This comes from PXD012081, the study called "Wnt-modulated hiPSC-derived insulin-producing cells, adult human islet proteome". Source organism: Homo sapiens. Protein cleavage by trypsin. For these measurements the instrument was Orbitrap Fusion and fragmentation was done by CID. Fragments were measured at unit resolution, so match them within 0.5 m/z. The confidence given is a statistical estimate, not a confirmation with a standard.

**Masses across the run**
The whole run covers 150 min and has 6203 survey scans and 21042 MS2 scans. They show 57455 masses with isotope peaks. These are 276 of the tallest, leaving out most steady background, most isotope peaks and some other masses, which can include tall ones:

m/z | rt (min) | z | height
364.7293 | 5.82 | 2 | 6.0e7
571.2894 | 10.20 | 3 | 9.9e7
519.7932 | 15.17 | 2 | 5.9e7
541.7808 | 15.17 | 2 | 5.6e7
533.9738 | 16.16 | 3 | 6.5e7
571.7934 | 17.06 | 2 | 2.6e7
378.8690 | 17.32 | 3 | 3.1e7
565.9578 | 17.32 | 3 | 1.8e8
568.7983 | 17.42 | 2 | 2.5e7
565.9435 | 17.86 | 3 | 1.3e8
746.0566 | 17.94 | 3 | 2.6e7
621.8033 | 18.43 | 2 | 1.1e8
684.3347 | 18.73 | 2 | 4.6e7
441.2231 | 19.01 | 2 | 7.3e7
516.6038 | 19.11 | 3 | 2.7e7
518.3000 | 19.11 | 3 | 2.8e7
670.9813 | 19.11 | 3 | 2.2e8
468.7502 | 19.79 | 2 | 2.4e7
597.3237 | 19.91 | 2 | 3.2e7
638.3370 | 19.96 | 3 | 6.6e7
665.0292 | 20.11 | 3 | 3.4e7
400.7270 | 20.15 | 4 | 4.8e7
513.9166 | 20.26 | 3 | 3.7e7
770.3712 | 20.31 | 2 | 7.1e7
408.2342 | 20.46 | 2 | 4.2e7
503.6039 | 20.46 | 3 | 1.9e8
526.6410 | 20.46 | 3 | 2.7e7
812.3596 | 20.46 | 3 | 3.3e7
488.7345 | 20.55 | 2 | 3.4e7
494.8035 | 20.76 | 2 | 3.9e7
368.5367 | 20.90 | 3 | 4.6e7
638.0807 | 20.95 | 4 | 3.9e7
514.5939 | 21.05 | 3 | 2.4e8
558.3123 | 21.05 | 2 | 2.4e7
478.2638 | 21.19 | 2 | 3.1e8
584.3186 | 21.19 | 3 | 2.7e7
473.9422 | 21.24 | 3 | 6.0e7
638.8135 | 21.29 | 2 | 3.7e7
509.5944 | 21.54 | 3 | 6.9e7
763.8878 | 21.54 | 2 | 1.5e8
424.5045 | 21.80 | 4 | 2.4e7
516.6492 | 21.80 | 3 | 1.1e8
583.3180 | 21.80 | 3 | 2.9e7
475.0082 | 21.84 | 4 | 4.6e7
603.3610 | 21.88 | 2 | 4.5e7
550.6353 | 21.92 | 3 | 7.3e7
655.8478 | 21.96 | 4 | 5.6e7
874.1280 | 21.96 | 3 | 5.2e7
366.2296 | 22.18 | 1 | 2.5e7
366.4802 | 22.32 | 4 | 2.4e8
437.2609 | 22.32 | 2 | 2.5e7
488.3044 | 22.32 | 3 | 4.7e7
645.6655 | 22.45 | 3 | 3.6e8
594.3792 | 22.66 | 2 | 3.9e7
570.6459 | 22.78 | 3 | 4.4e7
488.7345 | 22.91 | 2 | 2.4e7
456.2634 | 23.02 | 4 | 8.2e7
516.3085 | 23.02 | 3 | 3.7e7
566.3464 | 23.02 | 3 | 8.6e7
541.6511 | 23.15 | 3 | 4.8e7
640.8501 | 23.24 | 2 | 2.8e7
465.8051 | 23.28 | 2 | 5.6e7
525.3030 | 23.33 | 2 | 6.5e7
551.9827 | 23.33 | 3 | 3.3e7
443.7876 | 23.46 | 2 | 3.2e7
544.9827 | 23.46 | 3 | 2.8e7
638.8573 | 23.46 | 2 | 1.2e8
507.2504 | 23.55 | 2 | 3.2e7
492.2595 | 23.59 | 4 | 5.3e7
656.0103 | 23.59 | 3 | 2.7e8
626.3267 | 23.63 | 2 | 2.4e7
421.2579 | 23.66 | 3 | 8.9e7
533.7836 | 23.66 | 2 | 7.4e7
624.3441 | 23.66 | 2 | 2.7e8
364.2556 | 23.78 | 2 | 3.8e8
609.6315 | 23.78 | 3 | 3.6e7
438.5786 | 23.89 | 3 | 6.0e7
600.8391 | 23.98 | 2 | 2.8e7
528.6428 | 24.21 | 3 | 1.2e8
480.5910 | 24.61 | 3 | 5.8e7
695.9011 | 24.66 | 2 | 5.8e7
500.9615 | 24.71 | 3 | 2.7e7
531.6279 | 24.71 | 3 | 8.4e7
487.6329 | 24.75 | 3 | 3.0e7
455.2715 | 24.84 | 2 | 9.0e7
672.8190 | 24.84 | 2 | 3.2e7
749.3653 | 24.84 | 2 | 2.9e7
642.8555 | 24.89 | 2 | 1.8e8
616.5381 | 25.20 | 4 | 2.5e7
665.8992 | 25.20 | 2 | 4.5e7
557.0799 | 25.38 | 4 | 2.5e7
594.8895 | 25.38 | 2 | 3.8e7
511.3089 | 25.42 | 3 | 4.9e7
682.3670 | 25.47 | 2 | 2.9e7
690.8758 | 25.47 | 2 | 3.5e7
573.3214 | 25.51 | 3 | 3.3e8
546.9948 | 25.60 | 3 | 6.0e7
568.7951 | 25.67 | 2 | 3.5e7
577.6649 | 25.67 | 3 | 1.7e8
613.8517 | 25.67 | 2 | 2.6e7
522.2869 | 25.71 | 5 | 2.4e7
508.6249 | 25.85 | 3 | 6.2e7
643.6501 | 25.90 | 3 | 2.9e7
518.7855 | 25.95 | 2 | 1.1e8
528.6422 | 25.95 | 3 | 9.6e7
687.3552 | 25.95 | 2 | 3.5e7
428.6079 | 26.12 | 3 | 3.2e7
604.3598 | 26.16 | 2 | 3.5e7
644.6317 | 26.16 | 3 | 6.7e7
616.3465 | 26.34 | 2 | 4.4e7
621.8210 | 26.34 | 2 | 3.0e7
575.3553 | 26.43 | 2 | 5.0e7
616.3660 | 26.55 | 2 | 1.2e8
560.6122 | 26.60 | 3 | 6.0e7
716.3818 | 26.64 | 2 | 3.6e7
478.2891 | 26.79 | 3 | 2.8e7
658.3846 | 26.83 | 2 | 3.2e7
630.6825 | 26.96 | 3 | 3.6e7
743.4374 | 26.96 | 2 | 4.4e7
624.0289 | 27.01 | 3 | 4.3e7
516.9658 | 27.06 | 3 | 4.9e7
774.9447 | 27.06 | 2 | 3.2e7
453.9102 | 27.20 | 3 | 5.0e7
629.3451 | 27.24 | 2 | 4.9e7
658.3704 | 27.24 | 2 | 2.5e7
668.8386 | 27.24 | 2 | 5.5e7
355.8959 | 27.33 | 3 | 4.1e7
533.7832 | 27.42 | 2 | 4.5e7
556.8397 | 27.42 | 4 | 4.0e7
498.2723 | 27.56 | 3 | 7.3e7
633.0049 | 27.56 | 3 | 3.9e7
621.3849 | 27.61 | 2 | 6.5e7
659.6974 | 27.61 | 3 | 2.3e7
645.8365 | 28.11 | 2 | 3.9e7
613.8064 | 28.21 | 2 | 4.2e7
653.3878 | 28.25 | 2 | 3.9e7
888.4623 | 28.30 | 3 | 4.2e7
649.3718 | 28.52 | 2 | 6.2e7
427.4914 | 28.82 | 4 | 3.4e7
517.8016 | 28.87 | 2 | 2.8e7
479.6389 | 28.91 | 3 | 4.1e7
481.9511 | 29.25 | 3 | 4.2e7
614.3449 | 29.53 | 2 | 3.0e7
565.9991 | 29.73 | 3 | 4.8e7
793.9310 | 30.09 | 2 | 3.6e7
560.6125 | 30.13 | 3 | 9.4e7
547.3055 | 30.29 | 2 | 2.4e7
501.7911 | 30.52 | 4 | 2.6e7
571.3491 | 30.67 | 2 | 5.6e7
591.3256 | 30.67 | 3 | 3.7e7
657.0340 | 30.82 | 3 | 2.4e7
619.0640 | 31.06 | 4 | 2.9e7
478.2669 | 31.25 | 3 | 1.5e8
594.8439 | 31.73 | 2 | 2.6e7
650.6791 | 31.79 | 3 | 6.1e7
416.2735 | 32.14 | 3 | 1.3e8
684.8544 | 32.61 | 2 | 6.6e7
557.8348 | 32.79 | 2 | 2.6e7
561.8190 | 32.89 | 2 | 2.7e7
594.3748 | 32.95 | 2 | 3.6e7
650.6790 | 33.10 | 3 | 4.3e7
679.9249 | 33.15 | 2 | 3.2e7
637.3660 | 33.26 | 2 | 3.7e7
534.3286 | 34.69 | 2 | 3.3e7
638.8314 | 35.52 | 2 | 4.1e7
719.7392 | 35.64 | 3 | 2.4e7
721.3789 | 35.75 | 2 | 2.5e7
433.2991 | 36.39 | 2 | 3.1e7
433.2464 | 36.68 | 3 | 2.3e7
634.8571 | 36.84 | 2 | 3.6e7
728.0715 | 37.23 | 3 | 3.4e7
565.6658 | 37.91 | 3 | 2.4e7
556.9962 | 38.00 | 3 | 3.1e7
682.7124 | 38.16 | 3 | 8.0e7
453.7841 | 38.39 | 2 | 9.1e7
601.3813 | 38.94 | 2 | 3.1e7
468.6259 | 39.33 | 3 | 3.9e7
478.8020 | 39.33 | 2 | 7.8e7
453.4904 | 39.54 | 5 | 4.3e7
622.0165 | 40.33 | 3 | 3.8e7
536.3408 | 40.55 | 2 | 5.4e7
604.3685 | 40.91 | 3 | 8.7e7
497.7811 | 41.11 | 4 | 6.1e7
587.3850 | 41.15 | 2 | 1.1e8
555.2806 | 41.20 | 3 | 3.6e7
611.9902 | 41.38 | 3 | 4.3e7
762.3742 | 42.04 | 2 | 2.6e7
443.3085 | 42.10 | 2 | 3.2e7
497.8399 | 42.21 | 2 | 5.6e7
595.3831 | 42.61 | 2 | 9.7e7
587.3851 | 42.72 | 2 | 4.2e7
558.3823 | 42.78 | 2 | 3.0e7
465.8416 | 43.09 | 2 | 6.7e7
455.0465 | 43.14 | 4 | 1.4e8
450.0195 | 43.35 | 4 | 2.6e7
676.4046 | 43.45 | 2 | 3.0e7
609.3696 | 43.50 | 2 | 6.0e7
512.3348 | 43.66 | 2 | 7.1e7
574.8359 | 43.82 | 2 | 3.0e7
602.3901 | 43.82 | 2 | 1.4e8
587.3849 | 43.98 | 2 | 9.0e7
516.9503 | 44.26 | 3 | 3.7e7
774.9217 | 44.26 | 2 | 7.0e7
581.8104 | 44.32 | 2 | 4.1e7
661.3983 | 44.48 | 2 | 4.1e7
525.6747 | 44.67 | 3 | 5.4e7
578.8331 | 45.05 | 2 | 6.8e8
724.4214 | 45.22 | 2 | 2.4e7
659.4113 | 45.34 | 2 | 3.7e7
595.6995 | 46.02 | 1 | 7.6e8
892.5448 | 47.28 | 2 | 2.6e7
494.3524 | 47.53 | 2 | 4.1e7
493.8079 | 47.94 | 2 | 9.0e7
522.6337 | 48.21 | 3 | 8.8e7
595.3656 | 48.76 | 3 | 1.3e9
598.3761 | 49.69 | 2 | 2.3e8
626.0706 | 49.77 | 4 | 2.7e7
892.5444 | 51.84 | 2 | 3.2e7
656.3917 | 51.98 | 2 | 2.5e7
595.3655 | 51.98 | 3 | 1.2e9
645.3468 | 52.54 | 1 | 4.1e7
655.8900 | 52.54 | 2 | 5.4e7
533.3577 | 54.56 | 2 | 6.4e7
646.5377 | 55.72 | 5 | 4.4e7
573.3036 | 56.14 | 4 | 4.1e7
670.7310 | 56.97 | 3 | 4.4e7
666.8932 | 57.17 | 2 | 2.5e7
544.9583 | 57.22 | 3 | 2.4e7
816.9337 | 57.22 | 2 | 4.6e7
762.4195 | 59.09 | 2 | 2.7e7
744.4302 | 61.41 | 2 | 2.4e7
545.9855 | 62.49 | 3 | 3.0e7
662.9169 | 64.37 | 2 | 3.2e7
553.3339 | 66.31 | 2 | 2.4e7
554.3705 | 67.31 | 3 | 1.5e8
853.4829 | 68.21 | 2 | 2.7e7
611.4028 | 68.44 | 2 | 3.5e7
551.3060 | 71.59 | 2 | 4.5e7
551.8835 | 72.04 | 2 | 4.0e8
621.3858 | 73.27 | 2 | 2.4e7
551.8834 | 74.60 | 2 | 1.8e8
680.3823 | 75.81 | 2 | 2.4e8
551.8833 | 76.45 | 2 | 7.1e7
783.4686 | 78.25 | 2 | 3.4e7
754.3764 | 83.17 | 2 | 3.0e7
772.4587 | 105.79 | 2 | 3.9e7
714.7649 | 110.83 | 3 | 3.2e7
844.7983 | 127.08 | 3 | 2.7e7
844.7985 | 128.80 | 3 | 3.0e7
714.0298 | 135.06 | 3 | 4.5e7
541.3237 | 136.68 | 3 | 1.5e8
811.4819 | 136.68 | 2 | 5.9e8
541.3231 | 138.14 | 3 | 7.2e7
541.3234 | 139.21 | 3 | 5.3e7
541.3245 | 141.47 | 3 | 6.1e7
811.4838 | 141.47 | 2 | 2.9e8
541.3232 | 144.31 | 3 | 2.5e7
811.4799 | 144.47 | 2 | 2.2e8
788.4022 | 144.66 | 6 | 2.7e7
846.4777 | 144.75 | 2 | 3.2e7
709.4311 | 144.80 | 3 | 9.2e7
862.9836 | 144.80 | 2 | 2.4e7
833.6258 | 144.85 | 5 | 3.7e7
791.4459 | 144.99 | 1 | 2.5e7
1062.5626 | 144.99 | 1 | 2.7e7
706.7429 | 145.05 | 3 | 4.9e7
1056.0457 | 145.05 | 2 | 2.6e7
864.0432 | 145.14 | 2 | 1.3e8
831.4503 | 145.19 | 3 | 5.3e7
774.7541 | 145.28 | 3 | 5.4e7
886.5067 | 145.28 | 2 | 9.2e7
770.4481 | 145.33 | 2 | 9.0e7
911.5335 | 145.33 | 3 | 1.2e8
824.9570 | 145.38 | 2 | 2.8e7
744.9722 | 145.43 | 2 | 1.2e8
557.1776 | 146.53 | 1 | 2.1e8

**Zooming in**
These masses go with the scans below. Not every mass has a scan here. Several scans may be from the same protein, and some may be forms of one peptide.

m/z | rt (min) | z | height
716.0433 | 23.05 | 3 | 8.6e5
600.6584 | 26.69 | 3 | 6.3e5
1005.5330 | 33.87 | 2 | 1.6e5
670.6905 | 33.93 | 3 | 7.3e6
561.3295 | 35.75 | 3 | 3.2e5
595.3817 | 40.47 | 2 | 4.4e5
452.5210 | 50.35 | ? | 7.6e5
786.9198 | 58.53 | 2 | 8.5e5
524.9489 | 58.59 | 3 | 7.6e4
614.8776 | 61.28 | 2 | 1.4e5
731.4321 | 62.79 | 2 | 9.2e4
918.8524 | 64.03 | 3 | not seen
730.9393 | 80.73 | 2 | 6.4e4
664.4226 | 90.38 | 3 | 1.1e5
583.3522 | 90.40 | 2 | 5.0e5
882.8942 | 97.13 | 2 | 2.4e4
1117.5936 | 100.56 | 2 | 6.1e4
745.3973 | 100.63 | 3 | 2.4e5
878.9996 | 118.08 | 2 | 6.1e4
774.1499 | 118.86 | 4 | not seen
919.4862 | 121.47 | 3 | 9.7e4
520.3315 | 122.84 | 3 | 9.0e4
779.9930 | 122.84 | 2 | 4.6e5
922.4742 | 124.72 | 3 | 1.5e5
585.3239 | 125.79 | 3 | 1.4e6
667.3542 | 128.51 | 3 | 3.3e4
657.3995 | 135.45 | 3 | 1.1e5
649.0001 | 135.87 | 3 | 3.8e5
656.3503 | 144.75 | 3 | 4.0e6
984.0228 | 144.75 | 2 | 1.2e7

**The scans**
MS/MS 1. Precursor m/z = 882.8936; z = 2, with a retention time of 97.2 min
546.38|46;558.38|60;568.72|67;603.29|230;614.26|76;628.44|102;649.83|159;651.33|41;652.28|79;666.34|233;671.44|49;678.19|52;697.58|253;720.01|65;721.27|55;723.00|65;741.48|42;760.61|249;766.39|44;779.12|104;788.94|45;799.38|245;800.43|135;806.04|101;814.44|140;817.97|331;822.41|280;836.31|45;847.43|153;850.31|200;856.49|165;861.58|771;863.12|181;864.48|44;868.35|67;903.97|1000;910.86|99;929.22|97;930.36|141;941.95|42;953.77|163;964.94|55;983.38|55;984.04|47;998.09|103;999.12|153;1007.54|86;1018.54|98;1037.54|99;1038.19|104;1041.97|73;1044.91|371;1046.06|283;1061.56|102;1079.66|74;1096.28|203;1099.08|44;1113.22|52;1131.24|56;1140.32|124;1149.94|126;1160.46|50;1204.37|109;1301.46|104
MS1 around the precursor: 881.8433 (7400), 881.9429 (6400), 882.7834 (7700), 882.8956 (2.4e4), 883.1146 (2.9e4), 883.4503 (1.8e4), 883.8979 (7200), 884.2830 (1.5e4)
Sequence: [+229.1629]-C[+57.0215]YVNYDSGLDC[+57.0215]GI
Estimated confidence: fairly confident
Protein: EEF1A lysine methyltransferase 1 (EEF1AKMT1, Q8WVE0)
Fragment matches: 721.27 is y7 | 836.31 is y8 | 652.28 is b3 | 766.39 is b4 | 929.22 is b5 | 1301.46 is b9

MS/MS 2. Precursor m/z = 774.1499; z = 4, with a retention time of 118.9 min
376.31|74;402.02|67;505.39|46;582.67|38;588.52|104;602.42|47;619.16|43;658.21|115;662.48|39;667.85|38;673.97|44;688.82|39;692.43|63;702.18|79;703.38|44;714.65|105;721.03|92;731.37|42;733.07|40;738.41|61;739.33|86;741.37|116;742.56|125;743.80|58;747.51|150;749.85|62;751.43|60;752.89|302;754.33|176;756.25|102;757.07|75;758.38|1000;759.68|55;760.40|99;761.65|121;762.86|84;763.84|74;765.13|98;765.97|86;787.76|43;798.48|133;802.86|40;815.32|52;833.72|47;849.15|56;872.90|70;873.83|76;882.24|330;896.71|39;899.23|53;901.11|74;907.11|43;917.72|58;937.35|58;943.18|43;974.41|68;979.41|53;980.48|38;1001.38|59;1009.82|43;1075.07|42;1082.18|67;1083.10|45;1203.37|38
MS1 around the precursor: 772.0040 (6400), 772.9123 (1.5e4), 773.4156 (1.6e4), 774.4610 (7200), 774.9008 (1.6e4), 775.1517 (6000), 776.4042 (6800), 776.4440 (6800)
Sequence: [+229.1629]-IPM[+15.9949]DIMEQQPFLSDSK[+229.1629]PSDRER
Estimated confidence: fairly confident
Protein: Electrogenic sodium bicarbonate cotransporter 1 (SLC4A4, Q9Y6R1)
Fragment matches: 882.24 is y13 2+ | 588.52 is y13 3+ | 815.32 is b5 | 741.37 is y6-H2O | 760.40 is y11 2+ or y17 3+ | 798.48 is y18 3+ or b5-NH3

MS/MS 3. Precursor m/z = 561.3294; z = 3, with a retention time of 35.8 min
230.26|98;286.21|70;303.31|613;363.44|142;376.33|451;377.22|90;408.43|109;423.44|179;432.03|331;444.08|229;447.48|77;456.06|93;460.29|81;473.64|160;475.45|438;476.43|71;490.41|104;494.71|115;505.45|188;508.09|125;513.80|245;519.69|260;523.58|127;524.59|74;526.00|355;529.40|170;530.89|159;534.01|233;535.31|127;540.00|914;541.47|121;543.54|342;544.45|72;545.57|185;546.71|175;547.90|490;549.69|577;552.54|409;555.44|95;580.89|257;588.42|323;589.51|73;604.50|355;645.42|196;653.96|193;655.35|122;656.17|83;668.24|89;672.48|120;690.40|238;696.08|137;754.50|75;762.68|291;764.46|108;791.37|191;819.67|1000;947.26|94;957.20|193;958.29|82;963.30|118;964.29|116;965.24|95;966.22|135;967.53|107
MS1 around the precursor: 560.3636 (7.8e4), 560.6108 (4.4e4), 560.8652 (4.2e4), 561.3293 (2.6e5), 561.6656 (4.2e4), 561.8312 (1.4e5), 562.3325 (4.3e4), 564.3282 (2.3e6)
Sequence: [+229.1629]-HTAEFAAHLVK[+229.1629]
Estimated confidence: confident
Protein: TBC domain-containing protein kinase-like protein (TBCK, Q8TEA7)
Fragment matches: 376.33 is y1 | 475.45 is y2 | 588.42 is y3 | 363.44 is y4 2+ | 508.09 is y7 2+ | 668.24 is b4 | 408.43 is b5 2+ | 444.08 is b6 2+ | 547.90 is b8 2+ | 604.50 is b9 2+ | 653.96 is b10 2+ | 555.44 is precursor-H2O 3+ | 377.22 is y1 isotope | 476.43 is y2 isotope | 589.51 is y3 isotope

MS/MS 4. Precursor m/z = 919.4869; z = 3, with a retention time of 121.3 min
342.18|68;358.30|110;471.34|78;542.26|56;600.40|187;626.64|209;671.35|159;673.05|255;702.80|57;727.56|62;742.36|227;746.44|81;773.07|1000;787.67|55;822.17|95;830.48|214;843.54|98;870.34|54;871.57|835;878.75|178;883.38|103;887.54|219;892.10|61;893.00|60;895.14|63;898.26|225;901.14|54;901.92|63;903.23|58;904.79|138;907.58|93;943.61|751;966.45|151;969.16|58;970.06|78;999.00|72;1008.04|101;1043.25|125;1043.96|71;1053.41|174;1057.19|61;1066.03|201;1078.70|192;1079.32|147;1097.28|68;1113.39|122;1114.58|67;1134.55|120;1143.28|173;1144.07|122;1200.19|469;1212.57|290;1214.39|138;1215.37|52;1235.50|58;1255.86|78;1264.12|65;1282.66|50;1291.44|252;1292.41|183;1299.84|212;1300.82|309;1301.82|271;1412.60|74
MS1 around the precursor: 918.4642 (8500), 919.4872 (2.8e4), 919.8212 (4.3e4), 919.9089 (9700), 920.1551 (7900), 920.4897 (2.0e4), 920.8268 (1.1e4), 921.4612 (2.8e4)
Sequence: [+229.1629]-QLEAAEPEDAELTFGSGRPQLLR
Estimated confidence: confident
Protein: KN motif and ankyrin repeat domain-containing protein 4 (KANK4, Q5T7N3)
Fragment matches: 626.64 is y5 | 673.05 is y12 2+ | 773.07 is y14 2+ | 830.48 is y15 2+ | 895.14 is y16 2+ | 943.61 is y17 2+ | 1008.04 is y18 2+ | 1079.32 is y20 2+ | 1200.19 is y22 2+ | 358.30 is b1 | 471.34 is b2 | 600.40 is b3 | 671.35 is b4 | 742.36 is b5 | 871.57 is b6 | 1212.57 is b9 | 1412.60 is b11 | 887.54 is b14 2+ | 1066.03 is b18 2+ | 999.00 is y18-H2O 2+ | 1134.55 is y21-H2O 2+ | 1057.19 is b18-H2O 2+ | 1282.66 is b22-H2O 2+ | 843.54 is a6

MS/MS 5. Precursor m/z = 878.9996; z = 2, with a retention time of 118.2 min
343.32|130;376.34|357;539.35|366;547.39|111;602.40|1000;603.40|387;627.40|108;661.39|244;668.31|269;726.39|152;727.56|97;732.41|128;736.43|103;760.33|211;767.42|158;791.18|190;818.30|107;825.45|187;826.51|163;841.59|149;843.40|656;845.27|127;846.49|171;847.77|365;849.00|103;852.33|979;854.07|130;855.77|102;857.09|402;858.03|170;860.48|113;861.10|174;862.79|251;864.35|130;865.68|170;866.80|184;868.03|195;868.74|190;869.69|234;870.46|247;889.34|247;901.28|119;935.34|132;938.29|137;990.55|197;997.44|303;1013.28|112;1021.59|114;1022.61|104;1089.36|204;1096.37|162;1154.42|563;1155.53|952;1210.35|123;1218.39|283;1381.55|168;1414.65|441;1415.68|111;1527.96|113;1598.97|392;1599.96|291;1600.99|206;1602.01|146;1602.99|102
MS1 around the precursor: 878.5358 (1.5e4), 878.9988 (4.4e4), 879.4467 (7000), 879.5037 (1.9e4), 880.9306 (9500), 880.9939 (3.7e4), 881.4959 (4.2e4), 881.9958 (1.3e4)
Sequence: [+229.1629]-IGFNVETVEYK[+229.1629]
Estimated confidence: confident
Protein: ADP-ribosylation factor 1 (ARF1, P84077) (or a close relative)
Fragment matches: 376.34 is y1 | 539.35 is y2 | 668.31 is y3 | 767.42 is y4 | 997.44 is y6 | 1096.37 is y7 | 1210.35 is y8 | 1414.65 is y10 | 343.32 is b1 | 547.39 is b3 | 661.39 is b4 | 760.33 is b5 | 889.34 is b6 | 990.55 is b7 | 1089.36 is b8 | 1218.39 is b9 | 1381.55 is b10 | 1415.68 is y10 isotope

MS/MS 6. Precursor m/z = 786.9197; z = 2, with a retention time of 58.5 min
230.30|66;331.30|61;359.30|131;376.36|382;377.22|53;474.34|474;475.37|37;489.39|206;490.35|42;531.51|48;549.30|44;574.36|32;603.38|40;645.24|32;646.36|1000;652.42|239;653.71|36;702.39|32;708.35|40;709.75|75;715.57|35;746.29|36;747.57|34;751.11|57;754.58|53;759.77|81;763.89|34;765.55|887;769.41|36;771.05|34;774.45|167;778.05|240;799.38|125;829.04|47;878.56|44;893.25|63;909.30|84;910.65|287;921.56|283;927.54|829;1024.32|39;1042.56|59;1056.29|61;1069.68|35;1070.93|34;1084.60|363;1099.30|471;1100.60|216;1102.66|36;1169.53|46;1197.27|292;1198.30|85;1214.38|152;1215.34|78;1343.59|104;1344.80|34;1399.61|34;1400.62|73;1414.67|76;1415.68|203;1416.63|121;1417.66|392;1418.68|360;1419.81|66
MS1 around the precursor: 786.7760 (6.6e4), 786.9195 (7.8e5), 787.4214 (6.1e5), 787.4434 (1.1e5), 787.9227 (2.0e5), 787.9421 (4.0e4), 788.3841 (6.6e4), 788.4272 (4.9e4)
Sequence: [+229.1629]-Q[+0.9840]DGDQFYIK[+229.1629]
Estimated confidence: confident
Protein: Cellular retinoic acid-binding protein 1 (CRABP1, P29762)
Fragment matches: 376.36 is y1 | 489.39 is y2 | 652.42 is y3 | 799.38 is y4 | 927.54 is y5 | 1042.56 is y6 | 1099.30 is y7 | 1214.38 is y8 | 359.30 is b1 | 474.34 is b2 | 531.51 is b3 | 646.36 is b4 | 774.45 is b5 | 921.56 is b6 | 1084.60 is b7 | 910.65 is y5-NH3 | 331.30 is a1 | 1169.53 is a8 | 778.05 is precursor-H2O 2+ | 377.22 is y1 isotope | 475.37 is b2 isotope | 490.35 is y2 isotope | 1215.34 is y8 isotope

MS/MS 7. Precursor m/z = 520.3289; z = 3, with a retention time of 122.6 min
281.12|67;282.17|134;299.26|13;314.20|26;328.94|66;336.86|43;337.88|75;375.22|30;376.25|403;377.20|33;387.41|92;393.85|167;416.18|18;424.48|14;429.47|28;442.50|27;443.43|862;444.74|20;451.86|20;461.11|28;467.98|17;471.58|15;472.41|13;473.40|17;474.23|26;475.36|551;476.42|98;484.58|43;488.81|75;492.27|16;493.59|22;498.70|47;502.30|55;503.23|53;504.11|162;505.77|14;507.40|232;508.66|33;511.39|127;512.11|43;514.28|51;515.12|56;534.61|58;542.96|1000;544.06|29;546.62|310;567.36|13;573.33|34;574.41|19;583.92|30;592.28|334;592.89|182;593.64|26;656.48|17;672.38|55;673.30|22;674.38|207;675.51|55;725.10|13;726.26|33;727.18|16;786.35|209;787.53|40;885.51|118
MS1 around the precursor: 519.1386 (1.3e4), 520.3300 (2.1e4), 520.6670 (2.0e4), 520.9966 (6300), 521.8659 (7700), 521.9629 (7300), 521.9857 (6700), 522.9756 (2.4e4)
Sequence: [+229.1629]-VPFVNVQAVK[+229.1629]
Estimated confidence: confident
Protein: Carboxypeptidase A2 (CPA2, P48052)
Fragment matches: 376.25 is y1 | 475.36 is y2 | 674.38 is y4 | 387.41 is y5 2+ | 573.33 is b3 | 672.38 is b4 | 786.35 is b5 | 393.85 is b5 2+ | 885.51 is b6 | 443.43 is b6 2+ | 507.40 is b7 2+ | 542.96 is b8 2+ | 592.28 is b9 2+ | 377.20 is y1 isotope | 476.42 is y2 isotope | 673.30 is b4 isotope | 675.51 is y4 isotope | 787.53 is b5 isotope

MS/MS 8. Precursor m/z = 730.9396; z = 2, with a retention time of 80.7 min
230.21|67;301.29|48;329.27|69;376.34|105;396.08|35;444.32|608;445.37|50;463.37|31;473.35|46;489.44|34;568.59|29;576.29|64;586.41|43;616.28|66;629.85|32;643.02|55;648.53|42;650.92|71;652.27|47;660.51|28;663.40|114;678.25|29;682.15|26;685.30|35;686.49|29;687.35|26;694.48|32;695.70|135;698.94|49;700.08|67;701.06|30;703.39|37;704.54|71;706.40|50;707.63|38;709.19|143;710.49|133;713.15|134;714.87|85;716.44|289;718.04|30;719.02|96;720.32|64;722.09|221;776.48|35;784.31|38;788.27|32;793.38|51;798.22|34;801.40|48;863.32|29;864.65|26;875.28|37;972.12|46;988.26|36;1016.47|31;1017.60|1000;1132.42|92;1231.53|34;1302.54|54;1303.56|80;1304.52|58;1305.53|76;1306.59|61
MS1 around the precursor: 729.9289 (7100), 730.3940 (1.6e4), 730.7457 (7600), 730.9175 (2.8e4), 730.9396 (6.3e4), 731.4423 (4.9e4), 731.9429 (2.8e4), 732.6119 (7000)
Sequence: [+229.1629]-VDPGSISSLK[+229.1629]
Estimated confidence: confident
Protein: KN motif and ankyrin repeat domain-containing protein 4 (KANK4, Q5T7N3)
Fragment matches: 376.34 is y1 | 489.44 is y2 | 576.29 is y3 | 663.40 is y4 | 776.48 is y5 | 1017.60 is y8 | 1132.42 is y9 | 329.27 is b1 | 444.32 is b2 | 685.30 is b5 | 301.29 is a1 | 722.09 is precursor-H2O 2+ | 445.37 is b2 isotope

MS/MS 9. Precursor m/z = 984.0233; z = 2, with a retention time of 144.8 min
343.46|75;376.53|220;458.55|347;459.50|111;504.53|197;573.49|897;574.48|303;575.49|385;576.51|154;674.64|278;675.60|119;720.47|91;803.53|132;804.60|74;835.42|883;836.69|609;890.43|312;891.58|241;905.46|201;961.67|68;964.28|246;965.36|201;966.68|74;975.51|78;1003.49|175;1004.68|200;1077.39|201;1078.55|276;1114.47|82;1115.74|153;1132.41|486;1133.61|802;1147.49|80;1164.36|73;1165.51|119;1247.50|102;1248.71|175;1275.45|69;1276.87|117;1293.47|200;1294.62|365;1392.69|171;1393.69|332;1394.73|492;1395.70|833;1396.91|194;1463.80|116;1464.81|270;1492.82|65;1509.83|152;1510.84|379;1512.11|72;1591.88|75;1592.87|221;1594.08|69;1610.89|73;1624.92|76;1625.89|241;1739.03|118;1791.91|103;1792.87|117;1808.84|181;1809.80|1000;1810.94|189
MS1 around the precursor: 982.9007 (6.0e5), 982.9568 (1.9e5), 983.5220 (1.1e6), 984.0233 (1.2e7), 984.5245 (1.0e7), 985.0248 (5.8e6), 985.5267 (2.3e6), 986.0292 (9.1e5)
Sequence: [+229.1629]-LDDFDELSEVAQK[+229.1629]
Estimated confidence: confident
Protein: Carboxypeptidase A2 (CPA2, P48052)
Fragment matches: 376.53 is y1 | 504.53 is y2 | 575.49 is y3 | 674.64 is y4 | 803.53 is y5 | 890.43 is y6 | 1003.49 is y7 | 1132.41 is y8 | 1247.50 is y9 | 1394.73 is y10 | 1509.83 is y11 | 1624.92 is y12 | 343.46 is b1 | 458.55 is b2 | 573.49 is b3 | 720.47 is b4 | 835.42 is b5 | 964.28 is b6 | 1077.39 is b7 | 1293.47 is b9 | 1392.69 is b10 | 1463.80 is b11 | 1591.88 is b12 | 1115.74 is y8-NH3 | 1492.82 is y11-NH3 | 1275.45 is b9-H2O | 459.50 is b2 isotope | 574.48 is b3 isotope | 576.51 is y3 isotope | 675.60 is y4 isotope | 804.60 is y5 isotope

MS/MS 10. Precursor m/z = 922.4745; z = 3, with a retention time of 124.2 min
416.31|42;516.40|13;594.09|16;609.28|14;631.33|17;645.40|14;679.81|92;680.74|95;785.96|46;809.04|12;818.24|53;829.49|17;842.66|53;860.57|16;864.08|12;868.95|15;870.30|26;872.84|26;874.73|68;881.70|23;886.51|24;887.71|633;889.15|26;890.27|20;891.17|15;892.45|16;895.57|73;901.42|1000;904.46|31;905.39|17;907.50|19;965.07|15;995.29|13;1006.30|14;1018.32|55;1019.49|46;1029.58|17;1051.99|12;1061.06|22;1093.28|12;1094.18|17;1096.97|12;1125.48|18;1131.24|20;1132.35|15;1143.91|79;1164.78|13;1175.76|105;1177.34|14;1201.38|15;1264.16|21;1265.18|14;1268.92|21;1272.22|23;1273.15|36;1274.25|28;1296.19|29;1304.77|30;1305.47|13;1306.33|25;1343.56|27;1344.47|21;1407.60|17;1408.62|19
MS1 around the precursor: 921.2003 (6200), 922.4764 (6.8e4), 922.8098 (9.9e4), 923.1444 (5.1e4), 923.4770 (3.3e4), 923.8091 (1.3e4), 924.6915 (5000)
Sequence: [+229.1629]-ADGTGPTK[+229.1629]GDM[+15.9949]EIPFEEVLER
Estimated confidence: confident
Protein: Wolframin (WFS1, O76024)
Fragment matches: 1175.76 is y19 2+ | 416.31 is b2 | 679.81 is b10 2+ | 818.24 is b12 2+ | 874.73 is b13 2+ | 1061.06 is b16 2+ | 1296.19 is b20 2+ | 904.46 is y7-NH3 | 905.39 is y7-NH3 isotope

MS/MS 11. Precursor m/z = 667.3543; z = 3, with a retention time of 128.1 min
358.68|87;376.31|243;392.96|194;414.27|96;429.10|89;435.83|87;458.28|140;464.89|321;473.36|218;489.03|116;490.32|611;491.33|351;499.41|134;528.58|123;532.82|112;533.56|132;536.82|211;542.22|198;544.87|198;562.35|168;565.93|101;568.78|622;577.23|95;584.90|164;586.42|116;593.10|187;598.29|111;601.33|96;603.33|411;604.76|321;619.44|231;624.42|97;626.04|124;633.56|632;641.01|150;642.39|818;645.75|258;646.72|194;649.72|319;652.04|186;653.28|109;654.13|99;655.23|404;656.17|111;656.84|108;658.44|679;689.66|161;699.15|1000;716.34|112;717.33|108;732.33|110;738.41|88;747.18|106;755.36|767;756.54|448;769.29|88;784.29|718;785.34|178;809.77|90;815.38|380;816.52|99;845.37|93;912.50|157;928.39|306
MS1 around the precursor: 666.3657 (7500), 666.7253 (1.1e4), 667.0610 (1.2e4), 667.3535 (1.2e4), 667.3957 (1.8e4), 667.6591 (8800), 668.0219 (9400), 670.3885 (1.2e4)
Sequence: [+229.1629]-ELFPVLC[+57.0215]QPDNPSVR
Estimated confidence: confident
Protein: ATP-dependent RNA helicase DHX8 (DHX8, Q14562)
Fragment matches: 458.28 is y4 | 784.29 is y7 | 392.96 is y7 2+ | 912.50 is y8 | 536.82 is y9 2+ | 716.34 is b4 | 815.38 is b5 | 928.39 is b6 | 544.87 is b7 2+ | 785.34 is y7 isotope | 816.52 is b5 isotope

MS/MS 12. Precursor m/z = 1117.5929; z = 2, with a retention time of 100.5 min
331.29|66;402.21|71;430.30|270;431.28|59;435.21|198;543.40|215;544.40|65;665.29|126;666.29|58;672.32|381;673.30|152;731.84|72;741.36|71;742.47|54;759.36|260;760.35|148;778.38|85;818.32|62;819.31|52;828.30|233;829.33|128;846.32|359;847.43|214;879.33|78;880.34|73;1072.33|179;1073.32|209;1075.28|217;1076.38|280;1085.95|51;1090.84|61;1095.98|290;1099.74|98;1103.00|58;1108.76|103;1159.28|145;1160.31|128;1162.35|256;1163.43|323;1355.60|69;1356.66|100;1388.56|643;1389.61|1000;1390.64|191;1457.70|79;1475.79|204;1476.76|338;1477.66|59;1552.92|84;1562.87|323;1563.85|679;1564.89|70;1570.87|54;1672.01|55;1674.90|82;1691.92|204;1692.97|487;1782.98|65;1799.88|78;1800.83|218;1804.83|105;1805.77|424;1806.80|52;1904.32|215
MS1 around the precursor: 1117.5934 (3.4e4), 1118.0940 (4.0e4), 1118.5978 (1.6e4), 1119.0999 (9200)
Sequence: [+229.1629]-TVIESSPESPVTITEPYR
Estimated confidence: confident
Protein: Gem-associated protein 5 (GEMIN5, Q8TEQ6)
Fragment matches: 435.21 is y3 | 665.29 is y5 | 778.38 is y6 | 879.33 is y7 | 1075.28 is y9 | 1162.35 is y10 | 1388.56 is y12 | 1475.79 is y13 | 1562.87 is y14 | 1691.92 is y15 | 1804.83 is y16 | 331.29 is b1 | 430.30 is b2 | 543.40 is b3 | 672.32 is b4 | 759.36 is b5 | 1072.33 is b8 | 1355.60 is b11 | 1799.88 is b15 | 1457.70 is y13-H2O | 1674.90 is y15-NH3 | 741.36 is b5-H2O | 828.30 is b6-H2O | 1782.98 is b15-NH3 | 402.21 is a2 | 818.32 is a6 | 846.32 is b6 or y15 2+ | 1108.76 is precursor-H2O 2+ | 431.28 is b2 isotope | 544.40 is b3 isotope | 666.29 is y5 isotope | 673.30 is b4 isotope | 760.35 is b5 isotope | 829.33 is b6-H2O isotope

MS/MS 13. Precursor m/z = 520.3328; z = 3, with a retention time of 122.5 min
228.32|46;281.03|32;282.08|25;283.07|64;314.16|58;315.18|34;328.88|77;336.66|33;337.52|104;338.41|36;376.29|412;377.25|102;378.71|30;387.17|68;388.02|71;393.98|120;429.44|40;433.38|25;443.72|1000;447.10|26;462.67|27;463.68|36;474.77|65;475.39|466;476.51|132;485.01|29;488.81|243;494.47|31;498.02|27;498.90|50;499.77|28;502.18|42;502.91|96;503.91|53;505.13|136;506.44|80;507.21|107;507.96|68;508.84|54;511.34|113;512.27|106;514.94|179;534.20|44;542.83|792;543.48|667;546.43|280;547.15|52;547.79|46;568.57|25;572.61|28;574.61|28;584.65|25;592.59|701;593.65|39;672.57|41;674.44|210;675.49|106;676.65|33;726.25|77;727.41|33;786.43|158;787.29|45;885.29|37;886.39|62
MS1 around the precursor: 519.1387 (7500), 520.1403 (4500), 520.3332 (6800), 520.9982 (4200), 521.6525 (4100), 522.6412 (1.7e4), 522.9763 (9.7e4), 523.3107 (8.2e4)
Same precursor as scan 7 and at about the same time. Recurring here: that scan's b5 2+, b6 2+, b7 2+, b8 2+, b9 2+, y1, y2 and y4.
Sequence: [+229.1629]-VPFVNVQAVK[+229.1629]
Estimated confidence: fairly confident
Protein: Carboxypeptidase A2 (CPA2, P48052)
Fragment matches: 376.29 is y1 | 475.39 is y2 | 546.43 is y3 | 674.44 is y4 | 672.57 is b4 | 786.43 is b5 | 393.98 is b5 2+ | 443.72 is b6 2+ | 507.21 is b7 2+ | 542.83 is b8 2+ | 592.59 is b9 2+ | 377.25 is y1 isotope | 476.51 is y2 isotope | 675.49 is y4 isotope | 787.29 is b5 isotope

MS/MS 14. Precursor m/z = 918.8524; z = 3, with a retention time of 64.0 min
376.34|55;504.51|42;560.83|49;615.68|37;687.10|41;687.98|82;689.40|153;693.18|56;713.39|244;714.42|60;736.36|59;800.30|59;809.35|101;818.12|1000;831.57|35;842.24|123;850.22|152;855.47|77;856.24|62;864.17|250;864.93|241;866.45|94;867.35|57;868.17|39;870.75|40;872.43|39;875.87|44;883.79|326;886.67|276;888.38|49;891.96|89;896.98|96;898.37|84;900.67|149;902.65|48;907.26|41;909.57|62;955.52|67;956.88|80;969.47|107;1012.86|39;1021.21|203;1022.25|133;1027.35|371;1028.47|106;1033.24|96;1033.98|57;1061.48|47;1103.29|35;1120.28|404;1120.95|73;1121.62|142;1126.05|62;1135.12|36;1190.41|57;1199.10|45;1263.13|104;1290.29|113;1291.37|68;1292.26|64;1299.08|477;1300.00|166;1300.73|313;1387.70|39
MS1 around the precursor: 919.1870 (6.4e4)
Sequence: [+229.1629]-VRIDEYDYSK[+229.1629]PIQGQQK[+229.1629]
Estimated confidence: confident
Protein: Succinate dehydrogenase [ubiquinone] flavoprotein subunit, mitochondrial (SDHA, P31040)
Fragment matches: 1027.35 is y7 | 736.36 is y9 2+ | 818.12 is y10 2+ | 956.88 is y12 2+ | 1021.21 is y13 2+ | 713.39 is b4 | 842.24 is b5 | 1120.28 is b7 | 560.83 is b7 2+ | 864.17 is b10 2+ | 969.47 is b12 2+ | 1033.24 is b13 2+ | 1126.05 is b15 2+ | 800.30 is y5-NH3 | 866.45 is y11-H2O 2+ | 1103.29 is b7-NH3 | 689.40 is y4 or b13 3+ | 714.42 is b4 isotope | 1028.47 is y7 isotope

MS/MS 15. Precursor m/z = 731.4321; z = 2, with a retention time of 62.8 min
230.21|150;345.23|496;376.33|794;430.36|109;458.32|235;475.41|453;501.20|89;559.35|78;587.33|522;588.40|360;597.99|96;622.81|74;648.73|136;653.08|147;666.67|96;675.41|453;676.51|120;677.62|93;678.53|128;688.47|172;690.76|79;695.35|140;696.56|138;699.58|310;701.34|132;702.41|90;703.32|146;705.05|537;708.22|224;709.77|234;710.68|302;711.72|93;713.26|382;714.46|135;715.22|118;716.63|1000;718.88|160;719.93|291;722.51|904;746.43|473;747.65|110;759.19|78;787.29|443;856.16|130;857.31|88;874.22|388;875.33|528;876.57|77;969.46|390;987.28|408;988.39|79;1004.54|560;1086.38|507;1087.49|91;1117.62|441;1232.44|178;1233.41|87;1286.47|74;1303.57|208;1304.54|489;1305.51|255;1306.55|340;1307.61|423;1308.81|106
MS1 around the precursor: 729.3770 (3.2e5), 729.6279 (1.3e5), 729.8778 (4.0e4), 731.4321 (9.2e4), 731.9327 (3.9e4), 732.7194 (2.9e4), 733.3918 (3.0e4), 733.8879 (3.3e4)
Sequence: [+229.1629]-DIEEASLVK[+229.1629]
Estimated confidence: confident
Protein: Neurofilament medium polypeptide (NEFM, P07197)
Fragment matches: 376.33 is y1 | 475.41 is y2 | 675.41 is y4 | 746.43 is y5 | 875.33 is y6 | 1004.54 is y7 | 1117.62 is y8 | 345.23 is b1 | 458.32 is b2 | 587.33 is b3 | 787.29 is b5 | 874.22 is b6 | 1086.38 is b8 | 969.46 is b7-H2O | 430.36 is a2 | 759.19 is a5 | 722.51 is precursor-H2O 2+ | 676.51 is y4 isotope | 1087.49 is b8 isotope

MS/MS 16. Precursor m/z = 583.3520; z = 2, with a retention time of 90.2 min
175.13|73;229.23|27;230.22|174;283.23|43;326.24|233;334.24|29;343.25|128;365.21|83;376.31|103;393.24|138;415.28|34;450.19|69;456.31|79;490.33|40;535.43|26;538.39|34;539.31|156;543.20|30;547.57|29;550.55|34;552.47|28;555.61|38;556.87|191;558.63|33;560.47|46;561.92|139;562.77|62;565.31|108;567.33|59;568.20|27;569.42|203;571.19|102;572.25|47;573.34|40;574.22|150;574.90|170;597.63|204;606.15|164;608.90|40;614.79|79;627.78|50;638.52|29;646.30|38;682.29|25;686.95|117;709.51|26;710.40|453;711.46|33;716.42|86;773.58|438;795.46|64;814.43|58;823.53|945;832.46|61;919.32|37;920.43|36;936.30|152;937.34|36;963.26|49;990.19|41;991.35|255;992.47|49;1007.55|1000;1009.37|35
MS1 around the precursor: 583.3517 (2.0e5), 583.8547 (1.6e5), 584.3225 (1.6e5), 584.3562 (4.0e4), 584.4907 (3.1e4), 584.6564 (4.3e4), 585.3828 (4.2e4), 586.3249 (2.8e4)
Sequence: [+229.1629]-YGFLLPAR
Estimated confidence: confident
Protein: Carboxypeptidase A2 (CPA2, P48052)
Fragment matches: 175.13 is y1 | 343.25 is y3 | 456.31 is y4 | 569.42 is y5 | 716.42 is y6 | 773.58 is y7 | 393.24 is b1 | 450.19 is b2 | 710.40 is b4 | 823.53 is b5 | 326.24 is y3-NH3 | 552.47 is y5-NH3 | 365.21 is a1 | 574.22 is precursor-H2O 2+ | 711.46 is b4 isotope

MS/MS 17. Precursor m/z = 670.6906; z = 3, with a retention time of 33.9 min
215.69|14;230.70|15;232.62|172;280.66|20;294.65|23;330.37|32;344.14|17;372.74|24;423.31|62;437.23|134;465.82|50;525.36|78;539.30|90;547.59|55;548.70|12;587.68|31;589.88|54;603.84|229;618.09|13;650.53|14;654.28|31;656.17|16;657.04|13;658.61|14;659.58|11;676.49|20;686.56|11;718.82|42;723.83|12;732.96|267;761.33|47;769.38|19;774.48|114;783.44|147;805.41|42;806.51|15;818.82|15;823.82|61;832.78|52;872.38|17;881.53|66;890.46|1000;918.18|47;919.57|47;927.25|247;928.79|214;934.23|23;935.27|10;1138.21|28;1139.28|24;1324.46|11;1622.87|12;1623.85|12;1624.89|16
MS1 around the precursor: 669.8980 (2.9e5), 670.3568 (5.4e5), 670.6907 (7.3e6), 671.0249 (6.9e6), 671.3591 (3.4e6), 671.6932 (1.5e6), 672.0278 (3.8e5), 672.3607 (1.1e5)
Sequence: [+229.1629]-K[+229.1629]VGEGFEEETVDGR
Estimated confidence: confident
Protein: Cellular retinoic acid-binding protein 1 (CRABP1, P29762)
Fragment matches: 232.62 is y2 | 547.59 is y5 | 805.41 is y7 | 587.68 is b1 | 294.65 is b1 2+ | 372.74 is b3 2+ | 437.23 is b4 2+ | 539.30 is b6 2+ | 603.84 is b7 2+ | 832.78 is b11 2+ | 890.46 is b12 2+ | 330.37 is y3-NH3 | 823.82 is b11-H2O 2+ | 548.70 is y5 isotope | 806.51 is y7 isotope

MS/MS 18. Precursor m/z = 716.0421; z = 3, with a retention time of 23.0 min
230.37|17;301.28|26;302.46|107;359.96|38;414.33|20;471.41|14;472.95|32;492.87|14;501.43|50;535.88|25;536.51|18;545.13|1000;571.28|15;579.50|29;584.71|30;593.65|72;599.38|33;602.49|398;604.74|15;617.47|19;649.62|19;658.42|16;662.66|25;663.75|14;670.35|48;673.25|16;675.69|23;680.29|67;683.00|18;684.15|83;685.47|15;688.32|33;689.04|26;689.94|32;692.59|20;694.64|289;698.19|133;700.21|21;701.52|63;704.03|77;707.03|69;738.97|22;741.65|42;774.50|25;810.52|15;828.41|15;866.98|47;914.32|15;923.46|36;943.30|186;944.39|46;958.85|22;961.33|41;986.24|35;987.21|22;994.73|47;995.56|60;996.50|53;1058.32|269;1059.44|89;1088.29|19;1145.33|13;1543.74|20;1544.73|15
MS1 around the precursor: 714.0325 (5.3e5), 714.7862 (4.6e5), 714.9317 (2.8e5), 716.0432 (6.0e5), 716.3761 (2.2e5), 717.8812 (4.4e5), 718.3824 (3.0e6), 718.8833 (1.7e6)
Sequence: [+229.1629]-ALGQAASDN[+0.9840]SGPEDAK[+229.1629]R
Estimated confidence: confident
Protein: BOS complex subunit NOMO1 (NOMO1, Q15155) (or a close relative)
Fragment matches: 302.46 is y3 2+ | 501.43 is y7 2+ | 545.13 is y8 2+ | 602.49 is y9 2+ | 738.97 is y12 2+ | 774.50 is y13 2+ | 866.98 is y15 2+ | 923.46 is y16 2+ | 301.28 is b1 | 414.33 is b2 | 599.38 is b4 | 670.35 is b5 | 943.30 is b8 | 1058.32 is b9 | 1543.74 is b14 | 986.24 is b16 2+ | 700.21 is y4-H2O | 694.64 is y11-H2O 2+ or y11-NH3 2+ | 1059.44 is b9 isotope | 1544.73 is b14 isotope

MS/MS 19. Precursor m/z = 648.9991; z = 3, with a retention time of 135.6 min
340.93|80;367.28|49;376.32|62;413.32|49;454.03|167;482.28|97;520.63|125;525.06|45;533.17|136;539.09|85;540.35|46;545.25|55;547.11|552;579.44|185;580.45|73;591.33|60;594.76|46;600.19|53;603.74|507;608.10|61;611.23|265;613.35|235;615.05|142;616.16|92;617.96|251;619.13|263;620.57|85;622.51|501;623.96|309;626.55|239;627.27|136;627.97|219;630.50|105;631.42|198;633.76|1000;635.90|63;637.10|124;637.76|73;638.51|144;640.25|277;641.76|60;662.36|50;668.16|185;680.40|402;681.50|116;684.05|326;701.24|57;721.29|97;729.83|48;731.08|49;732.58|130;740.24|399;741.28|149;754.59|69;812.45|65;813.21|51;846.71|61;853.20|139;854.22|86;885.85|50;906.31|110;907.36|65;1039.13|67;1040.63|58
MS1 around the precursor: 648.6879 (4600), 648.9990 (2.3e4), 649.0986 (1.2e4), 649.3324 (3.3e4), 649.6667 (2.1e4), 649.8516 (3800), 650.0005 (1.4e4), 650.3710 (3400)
Sequence: [+229.1629]-HIVTPEWLEEC[+57.0215]FR
Estimated confidence: confident
Protein: PAX-interacting protein 1 (PAXIP1, Q6ZW49)
Fragment matches: 482.28 is y3 | 611.23 is y4 | 740.24 is y5 | 520.63 is y7 2+ | 633.76 is y9 2+ | 684.05 is y10 2+ | 367.28 is b1 | 579.44 is b3 | 680.40 is b4 | 340.93 is b4 2+ | 454.03 is b6 2+ | 547.11 is b7 2+ | 603.74 is b8 2+ | 668.16 is b9 2+ | 732.58 is b10 2+ | 812.45 is b11 2+ | 885.85 is b12 2+ | 662.36 is b4-H2O | 580.45 is b3 isotope | 681.50 is b4 isotope | 741.28 is y5 isotope

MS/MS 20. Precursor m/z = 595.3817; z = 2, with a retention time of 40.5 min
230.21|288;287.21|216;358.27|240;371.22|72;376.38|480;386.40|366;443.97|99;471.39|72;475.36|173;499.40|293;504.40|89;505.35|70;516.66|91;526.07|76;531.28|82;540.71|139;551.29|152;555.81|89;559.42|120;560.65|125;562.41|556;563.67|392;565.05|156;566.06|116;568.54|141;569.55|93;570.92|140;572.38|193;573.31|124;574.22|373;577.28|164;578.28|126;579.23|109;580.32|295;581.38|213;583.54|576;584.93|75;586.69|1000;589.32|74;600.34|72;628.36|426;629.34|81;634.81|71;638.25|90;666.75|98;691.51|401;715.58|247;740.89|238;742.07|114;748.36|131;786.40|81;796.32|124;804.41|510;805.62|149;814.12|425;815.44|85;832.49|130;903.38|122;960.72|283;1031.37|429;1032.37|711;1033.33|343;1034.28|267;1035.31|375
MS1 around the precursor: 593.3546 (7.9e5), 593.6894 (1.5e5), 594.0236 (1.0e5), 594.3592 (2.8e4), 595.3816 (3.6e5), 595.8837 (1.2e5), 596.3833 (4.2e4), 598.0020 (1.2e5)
Sequence: [+229.1629]-GVLESVK[+229.1629]
Estimated confidence: confident
Protein: Rho GTPase-activating protein 5 (ARHGAP5, Q13017)
Fragment matches: 376.38 is y1 | 475.36 is y2 | 562.41 is y3 | 691.51 is y4 | 804.41 is y5 | 287.21 is b1 | 386.40 is b2 | 499.40 is b3 | 628.36 is b4 | 715.58 is b5 | 471.39 is a3 | 600.34 is a4 | 358.27 is a2 or y1-H2O | 586.69 is precursor-H2O 2+ | 629.34 is b4 isotope

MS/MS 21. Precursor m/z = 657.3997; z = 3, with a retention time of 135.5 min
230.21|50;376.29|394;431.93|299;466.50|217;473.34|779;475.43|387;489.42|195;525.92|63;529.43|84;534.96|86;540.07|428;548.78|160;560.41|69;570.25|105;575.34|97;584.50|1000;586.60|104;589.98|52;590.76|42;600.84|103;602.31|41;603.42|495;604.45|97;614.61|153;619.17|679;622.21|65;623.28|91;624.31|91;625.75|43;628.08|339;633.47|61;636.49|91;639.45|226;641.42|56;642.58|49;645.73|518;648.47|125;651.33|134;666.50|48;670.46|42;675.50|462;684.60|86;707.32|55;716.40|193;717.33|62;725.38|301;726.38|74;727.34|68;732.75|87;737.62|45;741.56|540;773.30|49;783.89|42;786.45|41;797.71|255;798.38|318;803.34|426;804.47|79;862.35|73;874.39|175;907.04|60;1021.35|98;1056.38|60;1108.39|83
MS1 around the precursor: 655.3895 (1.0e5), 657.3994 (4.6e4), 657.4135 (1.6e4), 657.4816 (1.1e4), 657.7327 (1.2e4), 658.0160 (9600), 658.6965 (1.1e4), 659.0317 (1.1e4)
Sequence: [+229.1629]-ISVPVHSFASLNIK[+229.1629]
Estimated confidence: confident
Protein: Peripherin (PRPH, P41219)
Fragment matches: 376.29 is y1 | 489.42 is y2 | 603.42 is y3 | 716.40 is y4 | 803.34 is y5 | 874.39 is y6 | 1021.35 is y7 | 1108.39 is y8 | 623.28 is y9 2+ | 529.43 is b3 | 725.38 is b5 | 862.35 is b6 | 431.93 is b6 2+ | 475.43 is b7 2+ | 548.78 is b8 2+ | 584.50 is b9 2+ | 628.08 is b10 2+ | 684.60 is b11 2+ | 741.56 is b12 2+ | 798.38 is b13 2+ | 786.45 is y5-NH3 | 707.32 is b5-H2O | 575.34 is b9-H2O 2+ | 675.50 is b11-H2O 2+ | 651.33 is precursor-H2O 3+ | 604.45 is y3 isotope | 717.33 is y4 isotope | 726.38 is b5 isotope | 804.47 is y5 isotope

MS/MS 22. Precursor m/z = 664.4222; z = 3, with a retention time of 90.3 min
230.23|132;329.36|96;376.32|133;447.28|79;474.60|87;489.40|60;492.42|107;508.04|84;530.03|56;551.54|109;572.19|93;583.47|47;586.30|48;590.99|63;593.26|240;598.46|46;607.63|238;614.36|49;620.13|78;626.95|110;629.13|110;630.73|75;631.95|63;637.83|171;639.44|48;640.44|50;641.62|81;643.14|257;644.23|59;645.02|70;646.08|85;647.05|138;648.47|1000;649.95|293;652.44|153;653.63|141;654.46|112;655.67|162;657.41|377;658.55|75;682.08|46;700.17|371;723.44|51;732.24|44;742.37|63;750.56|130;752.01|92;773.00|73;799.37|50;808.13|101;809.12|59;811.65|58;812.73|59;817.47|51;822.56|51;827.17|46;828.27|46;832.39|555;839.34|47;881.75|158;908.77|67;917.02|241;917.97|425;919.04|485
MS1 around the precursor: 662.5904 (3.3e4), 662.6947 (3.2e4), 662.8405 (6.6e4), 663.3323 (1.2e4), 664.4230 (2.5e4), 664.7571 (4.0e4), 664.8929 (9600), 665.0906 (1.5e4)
Sequence: [+229.1629]-VYTPSISK[+229.1629]PLAK[+229.1629]
Estimated confidence: confident
Protein: Threonylcarbamoyladenosine tRNA methylthiotransferase (CDKAL1, Q5VV42)
Fragment matches: 376.32 is y1 | 447.28 is y2 | 657.41 is y4 | 508.04 is y5 2+ | 551.54 is y6 2+ | 700.17 is y9 2+ | 750.56 is y10 2+ | 832.39 is y11 2+ | 492.42 is b2 | 593.26 is b3 | 489.40 is b7 2+ | 773.00 is b10 2+ | 639.44 is y4-H2O | 640.44 is y4-NH3 | 329.36 is b1 or y4 2+

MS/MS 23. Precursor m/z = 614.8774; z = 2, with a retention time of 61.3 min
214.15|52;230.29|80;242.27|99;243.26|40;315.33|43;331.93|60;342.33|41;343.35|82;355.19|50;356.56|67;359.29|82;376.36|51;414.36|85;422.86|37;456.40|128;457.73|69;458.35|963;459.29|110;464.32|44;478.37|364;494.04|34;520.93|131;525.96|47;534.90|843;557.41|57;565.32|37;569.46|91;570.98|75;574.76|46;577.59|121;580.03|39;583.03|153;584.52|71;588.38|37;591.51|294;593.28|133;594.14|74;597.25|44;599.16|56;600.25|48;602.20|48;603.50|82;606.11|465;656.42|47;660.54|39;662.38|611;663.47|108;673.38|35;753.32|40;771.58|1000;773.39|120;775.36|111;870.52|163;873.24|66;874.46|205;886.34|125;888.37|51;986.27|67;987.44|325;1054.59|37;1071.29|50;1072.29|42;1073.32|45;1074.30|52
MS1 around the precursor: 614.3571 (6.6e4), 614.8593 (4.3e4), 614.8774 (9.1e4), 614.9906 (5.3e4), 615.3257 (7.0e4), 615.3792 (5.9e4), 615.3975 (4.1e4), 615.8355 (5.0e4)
Sequence: [+229.1629]-IIISDVPSR
Estimated confidence: confident
Protein: HMG box transcription factor BBX (BBX, Q8WY36)
Fragment matches: 359.29 is y3 | 458.35 is y4 | 773.39 is y7 | 343.35 is b1 | 456.40 is b2 | 569.46 is b3 | 656.42 is b4 | 771.58 is b5 | 870.52 is b6 | 1054.59 is b8 | 315.33 is a1 | 606.11 is precursor-H2O 2+ | 459.29 is y4 isotope

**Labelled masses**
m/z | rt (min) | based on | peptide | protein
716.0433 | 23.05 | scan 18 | [+229.1629]-ALGQAASDN[+0.9840]SGPEDAK[+229.1629]R | NOMO1 (or a close relative)
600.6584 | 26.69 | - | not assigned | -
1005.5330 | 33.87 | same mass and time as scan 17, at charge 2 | [+229.1629]-K[+229.1629]VGEGFEEETVDGR | CRABP1
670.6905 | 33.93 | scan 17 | [+229.1629]-K[+229.1629]VGEGFEEETVDGR | CRABP1
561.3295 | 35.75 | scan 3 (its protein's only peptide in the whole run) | [+229.1629]-HTAEFAAHLVK[+229.1629] | TBCK (rests on one peptide)
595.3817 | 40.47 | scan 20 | [+229.1629]-GVLESVK[+229.1629] | ARHGAP5
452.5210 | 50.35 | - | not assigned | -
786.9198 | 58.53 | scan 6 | [+229.1629]-Q[+0.9840]DGDQFYIK[+229.1629] | CRABP1
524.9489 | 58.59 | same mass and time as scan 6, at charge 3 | [+229.1629]-Q[+0.9840]DGDQFYIK[+229.1629] | CRABP1
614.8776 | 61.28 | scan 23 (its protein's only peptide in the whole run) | [+229.1629]-IIISDVPSR | BBX (rests on one peptide)
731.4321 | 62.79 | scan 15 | [+229.1629]-DIEEASLVK[+229.1629] | NEFM
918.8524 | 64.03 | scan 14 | [+229.1629]-VRIDEYDYSK[+229.1629]PIQGQQK[+229.1629] | SDHA
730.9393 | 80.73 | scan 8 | [+229.1629]-VDPGSISSLK[+229.1629] | KANK4
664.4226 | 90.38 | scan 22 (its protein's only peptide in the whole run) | [+229.1629]-VYTPSISK[+229.1629]PLAK[+229.1629] | CDKAL1 (rests on one peptide)
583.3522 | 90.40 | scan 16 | [+229.1629]-YGFLLPAR | CPA2
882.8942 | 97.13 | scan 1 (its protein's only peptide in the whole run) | [+229.1629]-C[+57.0215]YVNYDSGLDC[+57.0215]GI | EEF1AKMT1 (rests on one peptide)
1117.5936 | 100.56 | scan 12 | [+229.1629]-TVIESSPESPVTITEPYR | GEMIN5
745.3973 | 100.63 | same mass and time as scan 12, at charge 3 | [+229.1629]-TVIESSPESPVTITEPYR | GEMIN5
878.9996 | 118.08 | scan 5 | [+229.1629]-IGFNVETVEYK[+229.1629] | ARF1 (or a close relative)
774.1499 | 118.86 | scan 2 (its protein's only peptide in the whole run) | [+229.1629]-IPM[+15.9949]DIMEQQPFLSDSK[+229.1629]PSDRER | SLC4A4 (rests on one peptide)
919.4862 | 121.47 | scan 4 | [+229.1629]-QLEAAEPEDAELTFGSGRPQLLR | KANK4
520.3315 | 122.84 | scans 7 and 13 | [+229.1629]-VPFVNVQAVK[+229.1629] | CPA2
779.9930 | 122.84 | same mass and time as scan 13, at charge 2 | [+229.1629]-VPFVNVQAVK[+229.1629] | CPA2
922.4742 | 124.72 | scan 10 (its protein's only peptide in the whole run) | [+229.1629]-ADGTGPTK[+229.1629]GDM[+15.9949]EIPFEEVLER | WFS1 (rests on one peptide)
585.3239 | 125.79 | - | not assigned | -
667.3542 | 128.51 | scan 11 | [+229.1629]-ELFPVLC[+57.0215]QPDNPSVR | DHX8
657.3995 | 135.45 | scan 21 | [+229.1629]-ISVPVHSFASLNIK[+229.1629] | PRPH
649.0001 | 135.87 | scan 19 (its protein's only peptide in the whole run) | [+229.1629]-HIVTPEWLEEC[+57.0215]FR | PAXIP1 (rests on one peptide)
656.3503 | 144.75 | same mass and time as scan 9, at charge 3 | [+229.1629]-LDDFDELSEVAQK[+229.1629] | CPA2
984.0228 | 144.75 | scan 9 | [+229.1629]-LDDFDELSEVAQK[+229.1629] | CPA2

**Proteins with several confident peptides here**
- Scans 4 and 8: 2 peptides of KN motif and ankyrin repeat domain-containing protein 4 (KANK4, Q5T7N3). These scans cover residues 139-161 and 337-346 of its 995 residues.
- Scans 6 and 17: 2 peptides of Cellular retinoic acid-binding protein 1 (CRABP1, P29762). These scans cover residues 46-54 and 67-80 of its 137 residues.
- Scans 7, 9, 13 and 16: 3 peptides of Carboxypeptidase A2 (CPA2, P48052). These scans cover residues 69-78, 323-335 and 387-394 of its 419 residues.